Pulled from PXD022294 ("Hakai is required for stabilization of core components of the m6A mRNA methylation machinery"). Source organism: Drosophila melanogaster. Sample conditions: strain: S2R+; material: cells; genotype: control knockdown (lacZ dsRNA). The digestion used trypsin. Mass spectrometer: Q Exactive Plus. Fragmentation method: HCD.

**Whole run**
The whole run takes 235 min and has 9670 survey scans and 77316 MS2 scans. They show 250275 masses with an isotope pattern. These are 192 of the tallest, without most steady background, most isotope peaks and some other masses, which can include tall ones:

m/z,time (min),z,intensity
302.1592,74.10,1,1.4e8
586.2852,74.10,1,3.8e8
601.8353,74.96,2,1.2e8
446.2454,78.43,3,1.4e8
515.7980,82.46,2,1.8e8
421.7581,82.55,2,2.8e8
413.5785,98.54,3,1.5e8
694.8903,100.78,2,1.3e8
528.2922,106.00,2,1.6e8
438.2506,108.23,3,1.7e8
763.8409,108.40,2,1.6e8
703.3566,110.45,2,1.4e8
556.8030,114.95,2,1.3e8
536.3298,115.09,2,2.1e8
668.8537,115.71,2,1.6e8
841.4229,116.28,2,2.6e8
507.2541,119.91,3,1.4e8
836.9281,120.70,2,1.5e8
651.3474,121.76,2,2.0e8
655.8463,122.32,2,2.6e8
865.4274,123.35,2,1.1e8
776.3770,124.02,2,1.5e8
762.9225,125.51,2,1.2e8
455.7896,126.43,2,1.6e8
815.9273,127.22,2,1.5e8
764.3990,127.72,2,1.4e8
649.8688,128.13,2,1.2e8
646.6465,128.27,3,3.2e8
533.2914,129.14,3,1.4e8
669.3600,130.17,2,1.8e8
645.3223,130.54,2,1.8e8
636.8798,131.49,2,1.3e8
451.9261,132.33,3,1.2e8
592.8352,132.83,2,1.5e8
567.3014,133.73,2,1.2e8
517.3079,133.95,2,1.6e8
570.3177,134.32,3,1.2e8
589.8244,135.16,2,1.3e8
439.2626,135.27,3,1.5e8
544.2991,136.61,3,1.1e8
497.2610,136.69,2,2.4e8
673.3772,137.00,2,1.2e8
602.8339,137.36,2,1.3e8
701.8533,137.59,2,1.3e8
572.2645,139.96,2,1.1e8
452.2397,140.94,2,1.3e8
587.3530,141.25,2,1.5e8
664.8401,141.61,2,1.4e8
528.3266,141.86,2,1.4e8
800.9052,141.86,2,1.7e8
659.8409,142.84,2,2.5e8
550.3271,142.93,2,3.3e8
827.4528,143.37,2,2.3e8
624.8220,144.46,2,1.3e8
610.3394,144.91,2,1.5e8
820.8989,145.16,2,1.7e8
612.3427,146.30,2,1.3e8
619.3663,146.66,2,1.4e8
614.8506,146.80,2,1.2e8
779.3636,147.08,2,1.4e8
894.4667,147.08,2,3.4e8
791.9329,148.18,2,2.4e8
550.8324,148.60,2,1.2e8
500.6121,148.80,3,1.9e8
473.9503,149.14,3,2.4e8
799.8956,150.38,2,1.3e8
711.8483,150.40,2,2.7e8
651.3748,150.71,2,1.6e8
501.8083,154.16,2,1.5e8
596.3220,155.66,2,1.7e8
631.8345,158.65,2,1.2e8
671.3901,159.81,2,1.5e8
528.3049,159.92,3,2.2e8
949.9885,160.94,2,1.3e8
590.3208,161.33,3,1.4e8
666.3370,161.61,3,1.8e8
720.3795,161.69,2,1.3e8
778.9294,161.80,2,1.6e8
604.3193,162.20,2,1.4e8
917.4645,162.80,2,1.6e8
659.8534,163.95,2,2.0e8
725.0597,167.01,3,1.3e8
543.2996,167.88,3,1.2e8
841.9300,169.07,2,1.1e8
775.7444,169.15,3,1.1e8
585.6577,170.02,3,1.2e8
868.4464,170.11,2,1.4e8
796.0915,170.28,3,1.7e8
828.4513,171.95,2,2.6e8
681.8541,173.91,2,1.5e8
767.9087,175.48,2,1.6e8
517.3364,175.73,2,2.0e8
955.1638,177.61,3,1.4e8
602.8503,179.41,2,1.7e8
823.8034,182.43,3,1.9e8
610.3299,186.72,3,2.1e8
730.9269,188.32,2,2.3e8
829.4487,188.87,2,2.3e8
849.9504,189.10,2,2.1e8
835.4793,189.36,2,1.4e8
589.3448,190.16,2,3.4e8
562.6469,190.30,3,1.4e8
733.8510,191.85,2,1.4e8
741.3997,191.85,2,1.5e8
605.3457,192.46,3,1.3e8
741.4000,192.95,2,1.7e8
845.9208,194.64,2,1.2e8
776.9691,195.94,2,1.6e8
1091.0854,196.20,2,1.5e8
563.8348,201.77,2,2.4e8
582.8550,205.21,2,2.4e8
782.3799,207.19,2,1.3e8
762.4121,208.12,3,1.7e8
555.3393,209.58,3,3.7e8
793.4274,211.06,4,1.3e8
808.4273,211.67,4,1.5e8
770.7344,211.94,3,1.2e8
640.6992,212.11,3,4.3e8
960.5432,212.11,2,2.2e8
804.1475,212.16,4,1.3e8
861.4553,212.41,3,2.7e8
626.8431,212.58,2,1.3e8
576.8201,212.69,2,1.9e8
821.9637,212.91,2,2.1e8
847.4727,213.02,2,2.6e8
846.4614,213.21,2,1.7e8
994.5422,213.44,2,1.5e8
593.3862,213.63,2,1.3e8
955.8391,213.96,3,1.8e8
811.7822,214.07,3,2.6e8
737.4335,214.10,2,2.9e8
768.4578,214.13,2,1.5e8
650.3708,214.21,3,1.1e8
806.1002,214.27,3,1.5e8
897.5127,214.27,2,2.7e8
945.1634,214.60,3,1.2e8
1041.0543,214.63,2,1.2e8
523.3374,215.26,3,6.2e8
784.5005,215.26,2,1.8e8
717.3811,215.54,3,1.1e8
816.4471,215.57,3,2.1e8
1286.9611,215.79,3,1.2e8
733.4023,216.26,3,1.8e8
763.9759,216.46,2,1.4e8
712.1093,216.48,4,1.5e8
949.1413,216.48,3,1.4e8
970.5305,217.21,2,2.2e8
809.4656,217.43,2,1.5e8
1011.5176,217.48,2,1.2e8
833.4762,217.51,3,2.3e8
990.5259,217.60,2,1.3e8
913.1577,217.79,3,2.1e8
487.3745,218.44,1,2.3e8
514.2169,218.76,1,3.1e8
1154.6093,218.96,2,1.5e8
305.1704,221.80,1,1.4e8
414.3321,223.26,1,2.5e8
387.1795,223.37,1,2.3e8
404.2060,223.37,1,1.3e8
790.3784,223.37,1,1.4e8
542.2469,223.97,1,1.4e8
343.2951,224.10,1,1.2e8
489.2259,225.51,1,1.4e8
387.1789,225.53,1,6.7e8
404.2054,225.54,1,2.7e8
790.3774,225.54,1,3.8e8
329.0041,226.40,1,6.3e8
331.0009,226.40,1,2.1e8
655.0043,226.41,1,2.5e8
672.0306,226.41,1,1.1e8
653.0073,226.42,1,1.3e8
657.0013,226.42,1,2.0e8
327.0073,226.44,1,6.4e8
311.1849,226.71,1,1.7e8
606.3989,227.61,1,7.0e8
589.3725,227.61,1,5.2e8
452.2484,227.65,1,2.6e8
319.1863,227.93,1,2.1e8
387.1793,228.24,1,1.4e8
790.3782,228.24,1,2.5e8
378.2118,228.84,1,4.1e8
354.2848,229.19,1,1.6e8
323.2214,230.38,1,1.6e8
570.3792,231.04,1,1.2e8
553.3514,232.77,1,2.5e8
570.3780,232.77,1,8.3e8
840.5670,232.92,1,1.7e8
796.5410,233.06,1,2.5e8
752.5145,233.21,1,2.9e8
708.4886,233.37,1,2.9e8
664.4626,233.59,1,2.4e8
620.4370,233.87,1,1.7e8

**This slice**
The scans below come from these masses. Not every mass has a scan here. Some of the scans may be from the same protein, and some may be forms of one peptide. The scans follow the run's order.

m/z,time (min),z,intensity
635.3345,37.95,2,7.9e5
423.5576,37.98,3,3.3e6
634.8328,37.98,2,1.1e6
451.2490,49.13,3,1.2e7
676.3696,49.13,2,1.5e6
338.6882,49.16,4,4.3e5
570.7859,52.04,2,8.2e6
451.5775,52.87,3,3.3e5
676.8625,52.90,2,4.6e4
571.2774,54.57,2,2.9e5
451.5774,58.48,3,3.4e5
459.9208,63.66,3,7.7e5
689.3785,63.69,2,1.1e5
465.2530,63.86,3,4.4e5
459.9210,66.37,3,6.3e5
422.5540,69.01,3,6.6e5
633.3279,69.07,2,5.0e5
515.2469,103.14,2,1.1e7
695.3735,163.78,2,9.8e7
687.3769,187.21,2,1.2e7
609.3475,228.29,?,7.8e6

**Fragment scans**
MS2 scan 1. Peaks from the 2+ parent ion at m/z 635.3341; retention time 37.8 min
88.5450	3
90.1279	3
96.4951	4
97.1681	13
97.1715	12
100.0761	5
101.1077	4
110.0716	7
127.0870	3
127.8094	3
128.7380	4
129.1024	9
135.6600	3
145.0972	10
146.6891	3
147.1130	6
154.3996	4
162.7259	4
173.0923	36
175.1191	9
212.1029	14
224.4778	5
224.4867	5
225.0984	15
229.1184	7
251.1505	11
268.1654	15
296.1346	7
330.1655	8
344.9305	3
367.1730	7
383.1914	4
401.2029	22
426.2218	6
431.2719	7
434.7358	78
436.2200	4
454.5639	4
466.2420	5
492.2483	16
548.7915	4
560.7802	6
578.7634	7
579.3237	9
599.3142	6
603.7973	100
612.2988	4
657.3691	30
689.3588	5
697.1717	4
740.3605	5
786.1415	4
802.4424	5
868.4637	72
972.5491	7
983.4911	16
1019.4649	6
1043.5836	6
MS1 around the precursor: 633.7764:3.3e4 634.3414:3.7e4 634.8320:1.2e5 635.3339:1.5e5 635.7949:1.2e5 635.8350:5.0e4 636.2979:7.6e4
Interpretation: ATIDPNPEQRK picked at isotope +1
Chance of being right: 99%
From: GH01576p (msk, Q86NK4)
Peak labels: 147.11 is y1; 431.27 is y3; 657.37 is y5; 868.46 is y7; 434.74 is y7(2+); 983.49 is y8; 492.25 is y8(2+); 548.79 is y9(2+); 599.31 is y10(2+); 173.09 is b2; 401.20 is b4; 612.30 is b6; 129.10 is y1-18; 426.22 is y7-17(2+); 268.17 is b3-18; 383.19 is b4-18; 145.10 is a2; 212.10 is internal-PN; 229.12 is internal-ID; 330.17 is internal-TID; 101.11 is K immonium

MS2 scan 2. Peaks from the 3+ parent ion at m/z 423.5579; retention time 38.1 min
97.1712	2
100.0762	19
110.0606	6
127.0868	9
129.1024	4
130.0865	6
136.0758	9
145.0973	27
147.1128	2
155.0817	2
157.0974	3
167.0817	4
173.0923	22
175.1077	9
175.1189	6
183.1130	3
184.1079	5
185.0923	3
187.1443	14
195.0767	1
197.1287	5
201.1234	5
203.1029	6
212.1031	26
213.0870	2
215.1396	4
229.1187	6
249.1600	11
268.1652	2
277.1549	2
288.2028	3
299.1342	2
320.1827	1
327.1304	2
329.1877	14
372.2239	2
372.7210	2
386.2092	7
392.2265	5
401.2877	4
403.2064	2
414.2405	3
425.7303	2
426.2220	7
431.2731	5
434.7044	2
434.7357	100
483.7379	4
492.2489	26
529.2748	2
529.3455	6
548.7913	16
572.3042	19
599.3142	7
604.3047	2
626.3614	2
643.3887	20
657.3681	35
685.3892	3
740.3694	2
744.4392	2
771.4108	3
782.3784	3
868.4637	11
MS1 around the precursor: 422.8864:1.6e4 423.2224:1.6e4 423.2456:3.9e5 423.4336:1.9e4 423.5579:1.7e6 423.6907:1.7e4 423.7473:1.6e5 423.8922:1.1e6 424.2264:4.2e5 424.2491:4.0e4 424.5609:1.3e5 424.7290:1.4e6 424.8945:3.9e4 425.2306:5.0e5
Interpretation: ATIDPNPEQRK
Chance of being right: 99%
From: GH01576p (msk, Q86NK4)
Peak labels: 147.11 is y1; 431.27 is y3; 657.37 is y5; 329.19 is y5(2+); 771.41 is y6; 386.21 is y6(2+); 868.46 is y7; 434.74 is y7(2+); 492.25 is y8(2+); 548.79 is y9(2+); 599.31 is y10(2+); 173.09 is b2; 129.10 is y1-18; 130.09 is y1-17; 320.18 is y5-18(2+); 425.73 is y7-18(2+); 426.22 is y7-17(2+); 483.74 is y8-17(2+); 155.08 is b2-18; 268.17 is b3-18; 145.10 is a2; 184.11 is internal-PN-28; 185.09 is internal-DP-28; 187.14 is internal-TI-28; 197.13 is internal-TI-18; 201.12 is internal-ID-28; 212.10 is internal-PN; 213.09 is internal-DP; 215.14 is internal-TI; 229.12 is internal-ID; 327.13 is internal-DPN

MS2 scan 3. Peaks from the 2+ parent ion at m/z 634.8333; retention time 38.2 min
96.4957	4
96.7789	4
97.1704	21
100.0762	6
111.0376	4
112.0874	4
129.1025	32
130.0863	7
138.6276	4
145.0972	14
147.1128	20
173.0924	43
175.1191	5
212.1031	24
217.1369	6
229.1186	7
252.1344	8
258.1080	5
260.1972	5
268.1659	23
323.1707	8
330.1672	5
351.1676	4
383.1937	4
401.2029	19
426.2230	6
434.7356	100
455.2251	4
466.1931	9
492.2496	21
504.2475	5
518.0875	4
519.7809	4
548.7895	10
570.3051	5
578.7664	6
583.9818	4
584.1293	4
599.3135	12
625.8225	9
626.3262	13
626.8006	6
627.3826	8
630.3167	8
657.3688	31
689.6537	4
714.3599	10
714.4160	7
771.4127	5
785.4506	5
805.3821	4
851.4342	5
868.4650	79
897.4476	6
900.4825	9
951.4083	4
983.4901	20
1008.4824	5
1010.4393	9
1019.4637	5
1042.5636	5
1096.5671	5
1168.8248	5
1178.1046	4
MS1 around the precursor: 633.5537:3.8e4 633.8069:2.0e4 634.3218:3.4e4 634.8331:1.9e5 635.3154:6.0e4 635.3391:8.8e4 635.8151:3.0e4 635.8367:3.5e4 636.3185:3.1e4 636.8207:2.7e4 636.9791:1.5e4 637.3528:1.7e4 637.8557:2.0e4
Same neutral mass as scan 2, in a different charge state and at about the same time. The peaks in common include scan 2's y1, y5, y6, y7, y7(2+), y8(2+), y9(2+) and y10(2+).
Interpretation: ATIDPNPEQRK
Chance of being right: 99%
From: GH01576p (msk, Q86NK4)
Peak labels: 147.11 is y1; 657.37 is y5; 771.41 is y6; 868.47 is y7; 434.74 is y7(2+); 983.49 is y8; 492.25 is y8(2+); 1096.57 is y9; 548.79 is y9(2+); 599.31 is y10(2+); 173.09 is b2; 401.20 is b4; 129.10 is y1-18; 130.09 is y1-17; 851.43 is y7-17; 426.22 is y7-17(2+); 268.17 is b3-18; 383.19 is b4-18; 145.10 is a2; 625.82 is precursor-18(2+); 626.33 is precursor-17(2+); 212.10 is internal-PN; 229.12 is internal-ID; 258.11 is internal-EQ; 330.17 is internal-TID; 112.09 is R-17 immonium

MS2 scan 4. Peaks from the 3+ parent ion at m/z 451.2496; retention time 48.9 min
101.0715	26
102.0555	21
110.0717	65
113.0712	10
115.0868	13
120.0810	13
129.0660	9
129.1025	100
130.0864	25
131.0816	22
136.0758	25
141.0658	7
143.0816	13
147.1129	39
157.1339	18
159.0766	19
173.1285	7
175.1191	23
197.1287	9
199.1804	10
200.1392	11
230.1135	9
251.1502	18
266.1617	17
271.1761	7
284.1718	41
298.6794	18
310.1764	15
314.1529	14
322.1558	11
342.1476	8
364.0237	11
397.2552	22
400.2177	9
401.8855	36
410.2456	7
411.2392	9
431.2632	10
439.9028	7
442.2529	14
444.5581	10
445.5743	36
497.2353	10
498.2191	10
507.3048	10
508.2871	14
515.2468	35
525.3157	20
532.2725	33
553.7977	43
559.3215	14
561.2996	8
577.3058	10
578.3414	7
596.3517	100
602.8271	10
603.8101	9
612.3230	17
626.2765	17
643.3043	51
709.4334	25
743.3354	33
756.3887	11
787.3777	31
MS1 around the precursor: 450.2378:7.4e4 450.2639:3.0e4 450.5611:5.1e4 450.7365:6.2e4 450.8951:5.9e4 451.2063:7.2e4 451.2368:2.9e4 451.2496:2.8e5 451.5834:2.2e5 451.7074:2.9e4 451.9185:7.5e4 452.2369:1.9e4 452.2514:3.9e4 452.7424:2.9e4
Interpretation: KAAEDQLAQIHK
Chance of being right: 99%
From: GH01576p (msk, Q86NK4)
Peak labels: 147.11 is y1; 284.17 is y2; 397.26 is y3; 525.32 is y4; 596.35 is y5; 298.68 is y5(2+); 709.43 is y6; 612.32 is y11(2+); 200.14 is b2; 271.18 is b3; 400.22 is b4; 515.25 is b5; 643.30 is b6; 322.16 is b6(2+); 756.39 is b7; 129.10 is y1-18; 130.09 is y1-17; 266.16 is y2-18; 507.30 is y4-18; 508.29 is y4-17; 603.81 is y11-17(2+); 497.24 is b5-18; 498.22 is b5-17; 626.28 is b6-17; 445.57 is precursor-17(3+); 115.09 is internal-AA-28; 143.08 is internal-AA; 251.15 is internal-IH; 101.07 is Q immonium; 102.06 is E immonium; 110.07 is H immonium

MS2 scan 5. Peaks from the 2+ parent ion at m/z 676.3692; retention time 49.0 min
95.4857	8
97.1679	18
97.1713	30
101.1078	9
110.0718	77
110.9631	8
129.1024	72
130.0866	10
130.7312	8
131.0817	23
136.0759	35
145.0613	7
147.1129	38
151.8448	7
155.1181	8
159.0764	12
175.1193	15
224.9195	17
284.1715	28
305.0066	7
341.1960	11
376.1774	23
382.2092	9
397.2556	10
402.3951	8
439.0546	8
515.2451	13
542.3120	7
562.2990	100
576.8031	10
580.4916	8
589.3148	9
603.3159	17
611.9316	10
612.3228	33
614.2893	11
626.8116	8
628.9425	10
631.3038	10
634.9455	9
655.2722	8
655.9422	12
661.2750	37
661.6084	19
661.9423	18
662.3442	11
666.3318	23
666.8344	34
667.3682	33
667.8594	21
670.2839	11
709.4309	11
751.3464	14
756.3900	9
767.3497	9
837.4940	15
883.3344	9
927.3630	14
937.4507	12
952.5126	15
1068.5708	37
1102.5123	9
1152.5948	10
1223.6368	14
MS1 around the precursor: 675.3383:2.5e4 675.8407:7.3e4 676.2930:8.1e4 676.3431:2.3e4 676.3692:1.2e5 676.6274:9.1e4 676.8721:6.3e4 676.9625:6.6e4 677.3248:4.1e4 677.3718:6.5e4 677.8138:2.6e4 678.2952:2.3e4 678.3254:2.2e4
Same neutral mass as scan 4, in a different charge state and at about the same time. Recurring here: scan 4's b5, b7, y1, y2, y3, y6 and y11(2+).
Interpretation: KAAEDQLAQIHK
Chance of being right: 99%
From: GH01576p (msk, Q86NK4)
Peak labels: 147.11 is y1; 284.17 is y2; 397.26 is y3; 709.43 is y6; 837.49 is y7; 952.51 is y8; 1152.59 is y10; 576.80 is y10(2+); 1223.64 is y11; 612.32 is y11(2+); 515.25 is b5; 756.39 is b7; 1068.57 is b10; 603.32 is b11(2+); 129.10 is y1-18; 130.09 is y1-17; 382.21 is b4-18; 101.11 is a1; 667.37 is precursor-18(2+); 667.86 is precursor-17(2+); 110.07 is H immonium

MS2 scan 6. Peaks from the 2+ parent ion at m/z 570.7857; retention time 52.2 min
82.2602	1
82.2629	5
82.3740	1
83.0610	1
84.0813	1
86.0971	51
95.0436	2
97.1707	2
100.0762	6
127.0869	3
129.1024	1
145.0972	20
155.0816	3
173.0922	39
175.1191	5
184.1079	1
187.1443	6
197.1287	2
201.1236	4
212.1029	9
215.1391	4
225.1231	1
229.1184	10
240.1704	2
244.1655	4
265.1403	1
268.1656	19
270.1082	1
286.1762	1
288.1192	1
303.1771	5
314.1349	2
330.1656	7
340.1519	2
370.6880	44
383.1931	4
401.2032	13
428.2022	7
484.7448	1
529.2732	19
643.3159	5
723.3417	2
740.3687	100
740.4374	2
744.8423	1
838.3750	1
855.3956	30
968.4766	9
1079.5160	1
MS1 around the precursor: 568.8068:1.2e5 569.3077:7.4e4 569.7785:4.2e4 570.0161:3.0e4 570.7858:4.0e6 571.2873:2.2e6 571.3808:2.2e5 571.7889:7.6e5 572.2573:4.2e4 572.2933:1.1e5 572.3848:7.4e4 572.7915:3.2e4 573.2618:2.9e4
Against scan 2, the neutral mass is about 128.10 Da lighter. Shared peaks include scan 2's b2. Moved by the same mass, divided by the ion's charge: that scan's y3 to 303.18 (y2 here), y5 to 529.27 (y4 here), y6 to 643.32 (y5 here), y7 to 740.37 (y6 here), y7(2+) to 370.69 (y6(2+) here).
Interpretation: ATIDPNPEQR
Chance of being right: 99%
From: GH01576p (msk, Q86NK4)
Peak labels: 175.12 is y1; 303.18 is y2; 529.27 is y4; 643.32 is y5; 740.37 is y6; 370.69 is y6(2+); 855.40 is y7; 428.20 is y7(2+); 968.48 is y8; 484.74 is y8(2+); 173.09 is b2; 286.18 is b3; 401.20 is b4; 723.34 is y6-17; 838.38 is y7-17; 155.08 is b2-18; 268.17 is b3-18; 383.19 is b4-18; 145.10 is a2; 184.11 is internal-PN-28; 187.14 is internal-TI-28; 197.13 is internal-TI-18; 201.12 is internal-ID-28; 212.10 is internal-PN; 215.14 is internal-TI; 229.12 is internal-ID; 330.17 is internal-TID; 86.10 is L/I immonium

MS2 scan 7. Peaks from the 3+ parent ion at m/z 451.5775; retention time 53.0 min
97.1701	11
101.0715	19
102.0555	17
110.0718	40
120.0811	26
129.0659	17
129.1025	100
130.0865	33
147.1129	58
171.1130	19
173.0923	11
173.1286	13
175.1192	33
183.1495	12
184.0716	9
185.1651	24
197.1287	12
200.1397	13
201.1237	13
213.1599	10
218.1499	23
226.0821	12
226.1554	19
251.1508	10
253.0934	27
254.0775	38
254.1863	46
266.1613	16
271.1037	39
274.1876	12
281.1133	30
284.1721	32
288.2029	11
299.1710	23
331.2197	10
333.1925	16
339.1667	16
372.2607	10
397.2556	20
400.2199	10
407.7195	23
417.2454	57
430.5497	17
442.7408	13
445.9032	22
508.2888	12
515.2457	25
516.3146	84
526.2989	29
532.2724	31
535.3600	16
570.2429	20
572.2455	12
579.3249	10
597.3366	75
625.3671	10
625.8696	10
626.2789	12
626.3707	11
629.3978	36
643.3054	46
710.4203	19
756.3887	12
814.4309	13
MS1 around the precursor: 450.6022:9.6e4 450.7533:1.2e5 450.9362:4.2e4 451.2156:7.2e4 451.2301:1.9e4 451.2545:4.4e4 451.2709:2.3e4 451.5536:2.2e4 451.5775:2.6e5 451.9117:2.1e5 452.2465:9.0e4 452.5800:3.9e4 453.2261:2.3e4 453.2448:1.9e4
Against scan 4, this peptide measures about 0.98 Da heavier. The peaks in common include scan 4's b2, b4, b5, b6, b7, y1, y2 and y3. Shifted by that mass, divided by the ion's charge: scan 4's y4 to 526.30, y5 to 597.34, y5(2+) to 299.17, y6 to 710.42.
Interpretation: KAAEDQLAQ[Deamidated]IHK
Chance of being right: 99%
From: GH01576p (msk, Q86NK4)
Peak labels: 147.11 is y1; 284.17 is y2; 397.26 is y3; 526.30 is y4; 597.34 is y5; 299.17 is y5(2+); 710.42 is y6; 200.14 is b2; 400.22 is b4; 515.25 is b5; 643.31 is b6; 756.39 is b7; 129.10 is y1-18; 130.09 is y1-17; 266.16 is y2-18; 508.29 is y4-18; 626.28 is b6-17; 445.90 is precursor-17(3+); 101.07 is Q immonium; 102.06 is E immonium; 110.07 is H immonium

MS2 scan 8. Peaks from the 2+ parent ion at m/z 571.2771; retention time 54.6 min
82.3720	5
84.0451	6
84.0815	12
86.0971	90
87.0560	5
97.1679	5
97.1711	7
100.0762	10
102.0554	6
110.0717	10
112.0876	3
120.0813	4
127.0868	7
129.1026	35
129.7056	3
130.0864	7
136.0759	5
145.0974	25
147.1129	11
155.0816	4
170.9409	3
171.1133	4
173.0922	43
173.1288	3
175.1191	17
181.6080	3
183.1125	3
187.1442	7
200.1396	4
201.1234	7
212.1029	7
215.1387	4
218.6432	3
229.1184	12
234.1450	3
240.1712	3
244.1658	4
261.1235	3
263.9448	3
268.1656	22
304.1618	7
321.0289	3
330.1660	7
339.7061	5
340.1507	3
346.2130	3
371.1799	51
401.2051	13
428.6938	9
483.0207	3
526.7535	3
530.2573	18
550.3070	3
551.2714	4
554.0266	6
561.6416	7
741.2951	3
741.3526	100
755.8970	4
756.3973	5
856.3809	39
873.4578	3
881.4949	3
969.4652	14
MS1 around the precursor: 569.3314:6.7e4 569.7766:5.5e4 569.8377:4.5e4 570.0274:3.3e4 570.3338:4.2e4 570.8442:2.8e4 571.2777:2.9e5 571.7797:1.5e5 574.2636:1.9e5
Against scan 6, this peptide measures about 0.98 Da heavier. The peaks in common include that scan's b2, b4 and y1. Moved by the same mass, divided by the ion's charge: that scan's y2 to 304.16, y4 to 530.26, y6 to 741.35, y6(2+) to 371.18, y7 to 856.38.
Interpretation: ATIDPNPEQ[Deamidated]R
Chance of being right: 99%
From: GH01576p (msk, Q86NK4)
Peak labels: 175.12 is y1; 304.16 is y2; 530.26 is y4; 741.35 is y6; 371.18 is y6(2+); 856.38 is y7; 428.69 is y7(2+); 969.47 is y8; 173.09 is b2; 401.21 is b4; 526.75 is y9-18(2+); 155.08 is b2-18; 268.17 is b3-18; 145.10 is a2; 187.14 is internal-TI-28; 201.12 is internal-ID-28; 212.10 is internal-PN; 215.14 is internal-TI; 229.12 is internal-ID; 330.17 is internal-TID; 84.05 is E-18 immonium; 86.10 is L/I immonium; 87.06 is N immonium; 102.06 is E immonium; 112.09 is R-17 immonium

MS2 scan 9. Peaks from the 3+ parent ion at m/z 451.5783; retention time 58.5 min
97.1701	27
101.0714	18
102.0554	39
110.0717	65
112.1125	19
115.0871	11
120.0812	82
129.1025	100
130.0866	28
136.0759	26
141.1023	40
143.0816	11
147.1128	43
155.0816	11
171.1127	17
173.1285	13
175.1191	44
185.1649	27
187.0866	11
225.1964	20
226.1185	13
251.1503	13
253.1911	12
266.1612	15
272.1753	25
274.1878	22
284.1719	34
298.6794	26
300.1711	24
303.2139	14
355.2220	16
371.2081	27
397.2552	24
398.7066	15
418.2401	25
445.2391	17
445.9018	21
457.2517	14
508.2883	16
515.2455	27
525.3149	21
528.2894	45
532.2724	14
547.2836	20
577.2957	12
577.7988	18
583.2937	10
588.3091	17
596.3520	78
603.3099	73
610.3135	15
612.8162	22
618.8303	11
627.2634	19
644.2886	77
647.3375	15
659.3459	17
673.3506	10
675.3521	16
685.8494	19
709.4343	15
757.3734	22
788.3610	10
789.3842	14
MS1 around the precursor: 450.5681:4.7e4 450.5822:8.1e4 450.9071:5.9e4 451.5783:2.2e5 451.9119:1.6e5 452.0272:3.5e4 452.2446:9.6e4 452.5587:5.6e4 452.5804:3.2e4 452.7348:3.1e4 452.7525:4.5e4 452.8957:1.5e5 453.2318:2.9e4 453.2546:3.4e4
Same precursor as scan 7, but 6 min later. A modification may sit on another residue here, which would move the fragments between the two sites. The peaks in common include scan 7's b5, y1, y2 and y3.
Interpretation: KAAEDQ[Deamidated]LAQIHK
Chance of being right: 99%
From: GH01576p (msk, Q86NK4)
Peak labels: 147.11 is y1; 284.17 is y2; 397.26 is y3; 525.31 is y4; 596.35 is y5; 298.68 is y5(2+); 709.43 is y6; 355.22 is y6(2+); 577.30 is y10(2+); 612.82 is y11(2+); 515.25 is b5; 644.29 is b6; 757.37 is b7; 129.10 is y1-18; 130.09 is y1-17; 266.16 is y2-18; 508.29 is y4-17; 627.26 is b6-17; 445.90 is precursor-17(3+); 101.07 is Q immonium; 102.06 is E immonium; 110.07 is H immonium

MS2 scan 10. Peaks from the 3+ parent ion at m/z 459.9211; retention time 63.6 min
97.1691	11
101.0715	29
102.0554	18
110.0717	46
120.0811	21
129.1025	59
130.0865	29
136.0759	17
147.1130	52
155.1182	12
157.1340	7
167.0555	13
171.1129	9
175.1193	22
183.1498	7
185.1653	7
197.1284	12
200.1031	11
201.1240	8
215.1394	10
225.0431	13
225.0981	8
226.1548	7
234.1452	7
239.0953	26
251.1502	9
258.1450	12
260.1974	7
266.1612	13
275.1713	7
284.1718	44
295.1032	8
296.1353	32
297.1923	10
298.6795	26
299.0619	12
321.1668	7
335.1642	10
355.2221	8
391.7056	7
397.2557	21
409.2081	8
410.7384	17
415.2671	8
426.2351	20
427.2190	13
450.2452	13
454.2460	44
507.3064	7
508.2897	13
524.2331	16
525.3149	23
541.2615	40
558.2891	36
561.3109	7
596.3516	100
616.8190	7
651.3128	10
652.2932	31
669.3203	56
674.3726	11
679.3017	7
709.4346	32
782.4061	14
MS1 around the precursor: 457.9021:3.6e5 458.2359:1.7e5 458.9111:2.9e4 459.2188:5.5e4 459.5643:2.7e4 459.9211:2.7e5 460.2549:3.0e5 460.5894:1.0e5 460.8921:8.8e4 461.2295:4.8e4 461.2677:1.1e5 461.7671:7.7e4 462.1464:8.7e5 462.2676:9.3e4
Compared with scan 4, the neutral mass is about 26.01 Da heavier. Recurring here: scan 4's y1, y2, y3, y4, y5, y5(2+) and y6. Shifted by that mass: that scan's b2 to 226.15, b3 to 297.19, b4 to 426.24, b5 to 541.26, b6 to 669.32.
Interpretation: [Delta:H(2)C(2)]-KAAEDQLAQIHK
Chance of being right: 90%
From: GH01576p (msk, Q86NK4)
Peak labels: 147.11 is y1; 284.17 is y2; 397.26 is y3; 525.31 is y4; 596.35 is y5; 298.68 is y5(2+); 709.43 is y6; 355.22 is y6(2+); 155.12 is b1; 226.15 is b2; 297.19 is b3; 426.24 is b4; 541.26 is b5; 669.32 is b6; 335.16 is b6(2+); 782.41 is b7; 391.71 is b7(2+); 129.10 is y1-18; 130.09 is y1-17; 266.16 is y2-18; 507.31 is y4-18; 508.29 is y4-17; 410.74 is y7-17(2+); 409.21 is b4-17; 524.23 is b5-17; 651.31 is b6-18; 652.29 is b6-17; 454.25 is precursor-17(3+); 200.10 is internal-AQ; 251.15 is internal-IH; 450.25 is internal-AQIH; 101.07 is Q immonium; 102.06 is E immonium; 110.07 is H immonium

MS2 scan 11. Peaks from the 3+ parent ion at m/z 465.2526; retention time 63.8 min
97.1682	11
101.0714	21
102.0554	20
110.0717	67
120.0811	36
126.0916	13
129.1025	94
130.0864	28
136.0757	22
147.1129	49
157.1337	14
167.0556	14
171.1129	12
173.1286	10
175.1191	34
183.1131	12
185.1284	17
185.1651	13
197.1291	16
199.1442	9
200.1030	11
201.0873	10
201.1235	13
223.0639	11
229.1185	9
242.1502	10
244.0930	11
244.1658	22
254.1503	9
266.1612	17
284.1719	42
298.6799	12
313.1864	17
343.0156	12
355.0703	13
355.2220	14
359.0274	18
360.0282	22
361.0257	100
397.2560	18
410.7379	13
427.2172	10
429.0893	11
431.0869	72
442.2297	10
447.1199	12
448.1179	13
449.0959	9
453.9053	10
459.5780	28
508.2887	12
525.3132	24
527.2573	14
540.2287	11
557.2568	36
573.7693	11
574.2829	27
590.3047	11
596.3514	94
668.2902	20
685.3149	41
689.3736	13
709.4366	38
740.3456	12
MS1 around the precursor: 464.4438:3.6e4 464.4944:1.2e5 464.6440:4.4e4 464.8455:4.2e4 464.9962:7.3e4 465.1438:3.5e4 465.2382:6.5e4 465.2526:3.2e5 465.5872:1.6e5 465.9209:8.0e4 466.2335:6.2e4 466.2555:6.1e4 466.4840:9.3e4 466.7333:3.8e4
Against scan 4, the neutral mass is about 42.01 Da heavier. Recurring here: scan 4's y1, y2, y3, y4, y5, y5(2+) and y6. Shifted by that mass: scan 4's b2 to 242.15, b3 to 313.19, b4 to 442.23, b5 to 557.26, b6 to 685.31.
Interpretation: [Acetyl]-KAAEDQLAQIHK
Chance of being right: 90%
From: GH01576p (msk, Q86NK4)
Peak labels: 147.11 is y1; 284.17 is y2; 397.26 is y3; 525.31 is y4; 596.35 is y5; 298.68 is y5(2+); 709.44 is y6; 355.22 is y6(2+); 171.11 is b1; 242.15 is b2; 313.19 is b3; 442.23 is b4; 557.26 is b5; 685.31 is b6; 129.10 is y1-18; 130.09 is y1-17; 266.16 is y2-18; 508.29 is y4-17; 410.74 is y7-17(2+); 540.23 is b5-17; 668.29 is b6-17; 459.58 is precursor-17(3+); 157.13 is internal-LA-28; 185.13 is internal-LA; 200.10 is internal-AQ; 201.09 is internal-AE; 244.09 is internal-DQ; 101.07 is Q immonium; 102.06 is E immonium; 110.07 is H immonium

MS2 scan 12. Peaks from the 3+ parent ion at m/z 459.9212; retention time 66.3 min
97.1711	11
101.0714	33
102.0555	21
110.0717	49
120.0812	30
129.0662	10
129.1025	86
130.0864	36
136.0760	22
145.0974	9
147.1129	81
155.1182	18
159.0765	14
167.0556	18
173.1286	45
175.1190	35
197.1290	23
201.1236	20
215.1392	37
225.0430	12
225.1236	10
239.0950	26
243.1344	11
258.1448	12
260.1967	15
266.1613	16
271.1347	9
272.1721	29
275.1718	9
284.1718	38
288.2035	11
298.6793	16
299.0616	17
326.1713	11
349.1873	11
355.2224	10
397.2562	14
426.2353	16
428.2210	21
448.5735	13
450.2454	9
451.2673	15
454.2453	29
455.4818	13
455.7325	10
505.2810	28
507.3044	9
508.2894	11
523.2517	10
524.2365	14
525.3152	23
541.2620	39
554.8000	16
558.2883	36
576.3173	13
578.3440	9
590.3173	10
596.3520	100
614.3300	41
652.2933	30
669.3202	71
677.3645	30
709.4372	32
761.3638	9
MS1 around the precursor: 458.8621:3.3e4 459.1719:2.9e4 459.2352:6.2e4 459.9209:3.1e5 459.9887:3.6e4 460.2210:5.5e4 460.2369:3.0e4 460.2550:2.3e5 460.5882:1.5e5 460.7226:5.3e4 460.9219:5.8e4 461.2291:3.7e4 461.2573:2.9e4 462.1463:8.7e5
The same precursor as scan 10, but 3 min later. Shared peaks include that scan's y1, y2, y3, y4, y5, y5(2+), y6 and y6(2+).
Interpretation: [Delta:H(2)C(2)]-KAAEDQLAQIHK
Chance of being right: 90%
From: GH01576p (msk, Q86NK4)
Peak labels: 147.11 is y1; 284.17 is y2; 397.26 is y3; 525.32 is y4; 596.35 is y5; 298.68 is y5(2+); 709.44 is y6; 355.22 is y6(2+); 155.12 is b1; 426.24 is b4; 541.26 is b5; 271.13 is b5(2+); 669.32 is b6; 129.10 is y1-18; 130.09 is y1-17; 266.16 is y2-18; 507.30 is y4-18; 508.29 is y4-17; 523.25 is b5-18; 524.24 is b5-17; 652.29 is b6-17; 454.25 is precursor-17(3+); 450.25 is internal-AQIH; 101.07 is Q immonium; 102.06 is E immonium; 110.07 is H immonium

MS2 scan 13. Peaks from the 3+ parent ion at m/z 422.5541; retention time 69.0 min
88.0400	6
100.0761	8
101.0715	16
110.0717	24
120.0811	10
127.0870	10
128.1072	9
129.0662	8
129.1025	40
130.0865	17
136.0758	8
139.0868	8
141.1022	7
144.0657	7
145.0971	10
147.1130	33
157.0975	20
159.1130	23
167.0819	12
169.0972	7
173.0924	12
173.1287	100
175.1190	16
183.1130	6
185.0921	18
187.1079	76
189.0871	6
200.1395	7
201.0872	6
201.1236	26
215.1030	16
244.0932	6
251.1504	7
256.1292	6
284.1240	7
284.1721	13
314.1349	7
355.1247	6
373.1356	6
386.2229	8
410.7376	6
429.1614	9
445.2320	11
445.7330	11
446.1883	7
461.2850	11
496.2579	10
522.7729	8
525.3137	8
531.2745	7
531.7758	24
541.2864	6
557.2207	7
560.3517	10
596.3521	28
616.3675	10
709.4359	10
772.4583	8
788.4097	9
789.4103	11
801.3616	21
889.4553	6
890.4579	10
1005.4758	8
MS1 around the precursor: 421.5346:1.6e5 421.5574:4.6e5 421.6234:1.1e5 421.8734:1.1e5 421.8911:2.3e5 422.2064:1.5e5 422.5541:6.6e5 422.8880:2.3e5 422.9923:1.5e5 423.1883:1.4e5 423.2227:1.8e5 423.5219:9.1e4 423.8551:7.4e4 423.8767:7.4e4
Relative to scan 11, the neutral mass is about 128.10 Da lighter. Recurring here: scan 11's y1, y2, y4, y5 and y6. Moved by the same mass: that scan's b3 to 185.09 (b2 here), b4 to 314.13 (b3 here), b5 to 429.16 (b4 here), b6 to 557.22 (b5 here).
Interpretation: [Acetyl]-AAEDQLAQIHK
Chance of being right: 85%
Competing matches: none of these 15%
From: GH01576p (msk, Q86NK4)
Peak labels: 147.11 is y1; 284.17 is y2; 525.31 is y4; 596.35 is y5; 709.44 is y6; 541.29 is y9(2+); 185.09 is b2; 314.13 is b3; 429.16 is b4; 557.22 is b5; 129.10 is y1-18; 130.09 is y1-17; 410.74 is y7-17(2+); 167.08 is b2-18; 157.10 is a2; 355.12 is internal-EDQ-18; 373.14 is internal-EDQ; 88.04 is D immonium; 101.07 is Q immonium; 110.07 is H immonium

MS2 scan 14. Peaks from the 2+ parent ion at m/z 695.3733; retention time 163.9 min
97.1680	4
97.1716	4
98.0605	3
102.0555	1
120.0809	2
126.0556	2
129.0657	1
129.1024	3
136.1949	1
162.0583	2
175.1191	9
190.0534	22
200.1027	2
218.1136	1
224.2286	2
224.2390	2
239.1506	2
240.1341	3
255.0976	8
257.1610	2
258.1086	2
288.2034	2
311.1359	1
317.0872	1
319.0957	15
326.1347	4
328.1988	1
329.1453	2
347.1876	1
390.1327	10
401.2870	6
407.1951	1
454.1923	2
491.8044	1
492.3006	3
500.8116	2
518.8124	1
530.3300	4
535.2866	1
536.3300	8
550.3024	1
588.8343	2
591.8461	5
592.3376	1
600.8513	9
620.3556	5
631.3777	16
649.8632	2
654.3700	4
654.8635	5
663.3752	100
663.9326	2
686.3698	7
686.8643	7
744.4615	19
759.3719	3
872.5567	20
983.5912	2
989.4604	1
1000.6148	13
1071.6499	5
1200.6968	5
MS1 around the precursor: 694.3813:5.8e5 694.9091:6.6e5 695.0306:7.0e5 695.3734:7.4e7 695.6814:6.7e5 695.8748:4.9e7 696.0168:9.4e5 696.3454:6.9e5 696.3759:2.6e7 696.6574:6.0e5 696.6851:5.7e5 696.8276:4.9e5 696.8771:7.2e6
Interpretation: [Acetyl]-M[Oxidation]EAQKLTELLR
Chance of being right: 99%
From: GH01576p (msk, Q86NK4)
Peak labels: 175.12 is y1; 288.20 is y2; 401.29 is y3; 530.33 is y4; 631.38 is y5; 744.46 is y6; 872.56 is y7; 1000.61 is y8; 500.81 is y8(2+); 1071.65 is y9; 536.33 is y9(2+); 1200.70 is y10; 600.85 is y10(2+); 190.05 is b1; 319.10 is b2; 390.13 is b3; 759.37 is b6; 989.46 is b8; 983.59 is y8-17; 491.80 is y8-18(2+); 492.30 is y8-17(2+); 591.85 is y10-18(2+); 592.34 is y10-17(2+); 255.10 is b2-64; 326.13 is b3-64; 454.19 is b4-64; 162.06 is a1; 663.38 is precursor-64(2+); 686.37 is precursor-18(2+); 686.86 is precursor-17(2+); 200.10 is internal-AQ; 257.16 is internal-QK; 311.14 is internal-EAQ-18; 328.20 is internal-AQK; 329.15 is internal-EAQ; 102.06 is E immonium

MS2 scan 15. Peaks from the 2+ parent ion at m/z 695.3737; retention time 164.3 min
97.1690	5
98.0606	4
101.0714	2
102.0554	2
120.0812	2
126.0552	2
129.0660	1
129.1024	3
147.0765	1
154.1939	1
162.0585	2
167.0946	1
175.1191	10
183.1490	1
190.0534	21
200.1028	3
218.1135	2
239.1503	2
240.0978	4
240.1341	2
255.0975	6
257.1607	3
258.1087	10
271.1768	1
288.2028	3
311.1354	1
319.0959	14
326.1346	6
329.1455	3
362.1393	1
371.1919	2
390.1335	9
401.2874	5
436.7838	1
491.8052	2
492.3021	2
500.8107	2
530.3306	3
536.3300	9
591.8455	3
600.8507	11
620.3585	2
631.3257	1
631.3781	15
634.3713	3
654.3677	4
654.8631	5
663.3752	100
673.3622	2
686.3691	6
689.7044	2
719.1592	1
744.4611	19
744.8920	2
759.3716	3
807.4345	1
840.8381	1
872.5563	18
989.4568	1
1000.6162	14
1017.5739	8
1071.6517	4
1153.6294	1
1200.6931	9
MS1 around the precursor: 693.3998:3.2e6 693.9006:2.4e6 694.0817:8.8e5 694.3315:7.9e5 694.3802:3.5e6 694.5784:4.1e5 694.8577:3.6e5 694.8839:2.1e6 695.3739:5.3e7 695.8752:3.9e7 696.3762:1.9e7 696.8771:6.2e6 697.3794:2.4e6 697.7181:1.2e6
The same precursor as scan 14 and at about the same time. Shared peaks include that scan's y6, y7, y8, y8(2+), y9, y9(2+), y10 and y10(2+).
Interpretation: [Acetyl]-M[Oxidation]EAQKLTELLR
Chance of being right: 99%
From: GH01576p (msk, Q86NK4)
Peak labels: 175.12 is y1; 288.20 is y2; 401.29 is y3; 530.33 is y4; 631.38 is y5; 744.46 is y6; 872.56 is y7; 436.78 is y7(2+); 1000.62 is y8; 500.81 is y8(2+); 1071.65 is y9; 536.33 is y9(2+); 1200.69 is y10; 600.85 is y10(2+); 190.05 is b1; 319.10 is b2; 390.13 is b3; 759.37 is b6; 989.46 is b8; 271.18 is y2-17; 491.81 is y8-18(2+); 492.30 is y8-17(2+); 591.85 is y10-18(2+); 255.10 is b2-64; 326.13 is b3-64; 162.06 is a1; 362.14 is a3; 663.38 is precursor-64(2+); 686.37 is precursor-18(2+); 200.10 is internal-AQ; 257.16 is internal-QK; 311.14 is internal-EAQ-18; 329.15 is internal-EAQ; 101.07 is Q immonium; 102.06 is E immonium

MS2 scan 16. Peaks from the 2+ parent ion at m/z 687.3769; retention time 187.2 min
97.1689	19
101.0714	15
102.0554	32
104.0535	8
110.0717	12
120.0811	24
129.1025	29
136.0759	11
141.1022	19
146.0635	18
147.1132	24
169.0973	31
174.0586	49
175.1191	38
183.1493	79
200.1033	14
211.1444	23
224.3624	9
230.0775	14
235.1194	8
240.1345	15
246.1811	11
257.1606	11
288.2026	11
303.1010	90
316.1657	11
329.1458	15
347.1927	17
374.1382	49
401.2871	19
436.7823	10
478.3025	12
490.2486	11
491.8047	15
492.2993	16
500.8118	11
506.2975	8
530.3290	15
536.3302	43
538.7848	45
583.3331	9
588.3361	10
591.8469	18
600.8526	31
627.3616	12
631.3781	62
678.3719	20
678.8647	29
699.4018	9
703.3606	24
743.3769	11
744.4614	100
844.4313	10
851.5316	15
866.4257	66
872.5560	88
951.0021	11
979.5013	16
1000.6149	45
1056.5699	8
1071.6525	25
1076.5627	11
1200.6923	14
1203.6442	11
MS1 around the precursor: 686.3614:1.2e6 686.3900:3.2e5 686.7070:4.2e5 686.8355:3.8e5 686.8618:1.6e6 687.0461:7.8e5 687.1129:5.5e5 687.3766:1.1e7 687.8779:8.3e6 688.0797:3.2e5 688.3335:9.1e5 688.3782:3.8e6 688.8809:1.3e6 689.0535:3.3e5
Compared with scan 14, the neutral mass is about 15.99 Da lighter. Shared peaks include scan 14's y6, y7, y8, y8(2+), y9, y9(2+), y10 and y10(2+). Shifted by that mass: scan 14's b1 to 174.06, b2 to 303.10, b3 to 374.14, b6 to 743.38.
Interpretation: [Acetyl]-MEAQKLTELLR
Chance of being right: 99%
From: GH01576p (msk, Q86NK4)
Peak labels: 175.12 is y1; 288.20 is y2; 401.29 is y3; 530.33 is y4; 631.38 is y5; 744.46 is y6; 872.56 is y7; 436.78 is y7(2+); 1000.61 is y8; 500.81 is y8(2+); 1071.65 is y9; 536.33 is y9(2+); 1200.69 is y10; 600.85 is y10(2+); 174.06 is b1; 303.10 is b2; 374.14 is b3; 743.38 is b6; 844.43 is b7; 491.80 is y8-18(2+); 492.30 is y8-17(2+); 591.85 is y10-18(2+); 146.06 is a1; 678.37 is precursor-18(2+); 678.86 is precursor-17(2+); 200.10 is internal-AQ; 257.16 is internal-QK; 329.15 is internal-EAQ; 101.07 is Q immonium; 102.06 is E immonium; 104.05 is M immonium

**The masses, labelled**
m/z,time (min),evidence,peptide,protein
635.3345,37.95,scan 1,ATIDPNPEQRK picked at isotope +1,msk
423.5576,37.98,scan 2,ATIDPNPEQRK,msk
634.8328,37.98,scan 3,ATIDPNPEQRK,msk
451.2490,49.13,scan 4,KAAEDQLAQIHK,msk
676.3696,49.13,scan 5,KAAEDQLAQIHK,msk
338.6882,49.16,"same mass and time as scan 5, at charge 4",KAAEDQLAQIHK,msk
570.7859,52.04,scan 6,ATIDPNPEQR,msk
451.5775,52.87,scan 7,KAAEDQLAQ[Deamidated]IHK,msk
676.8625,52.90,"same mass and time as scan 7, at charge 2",KAAEDQLAQ[Deamidated]IHK,msk
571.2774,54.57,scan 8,ATIDPNPEQ[Deamidated]R,msk
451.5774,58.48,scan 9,KAAEDQ[Deamidated]LAQIHK,msk
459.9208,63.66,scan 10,[Delta:H(2)C(2)]-KAAEDQLAQIHK,msk
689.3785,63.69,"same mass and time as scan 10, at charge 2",[Delta:H(2)C(2)]-KAAEDQLAQIHK,msk
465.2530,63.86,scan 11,[Acetyl]-KAAEDQLAQIHK,msk
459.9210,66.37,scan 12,[Delta:H(2)C(2)]-KAAEDQLAQIHK,msk
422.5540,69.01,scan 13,[Acetyl]-AAEDQLAQIHK,msk
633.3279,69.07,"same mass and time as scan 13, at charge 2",[Acetyl]-AAEDQLAQIHK,msk
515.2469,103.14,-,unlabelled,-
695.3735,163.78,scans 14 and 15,[Acetyl]-M[Oxidation]EAQKLTELLR,msk
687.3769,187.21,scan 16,[Acetyl]-MEAQKLTELLR,msk
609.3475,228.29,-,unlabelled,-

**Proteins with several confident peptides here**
- Scans 1, 2, 3, 4, 5, 6, 7, 8, 9, 10, 11, 12, 13, 14, 15 and 16: 5 peptides of GH01576p (msk, Q86NK4). These scans cover residues 1-33 of its 1049 residues.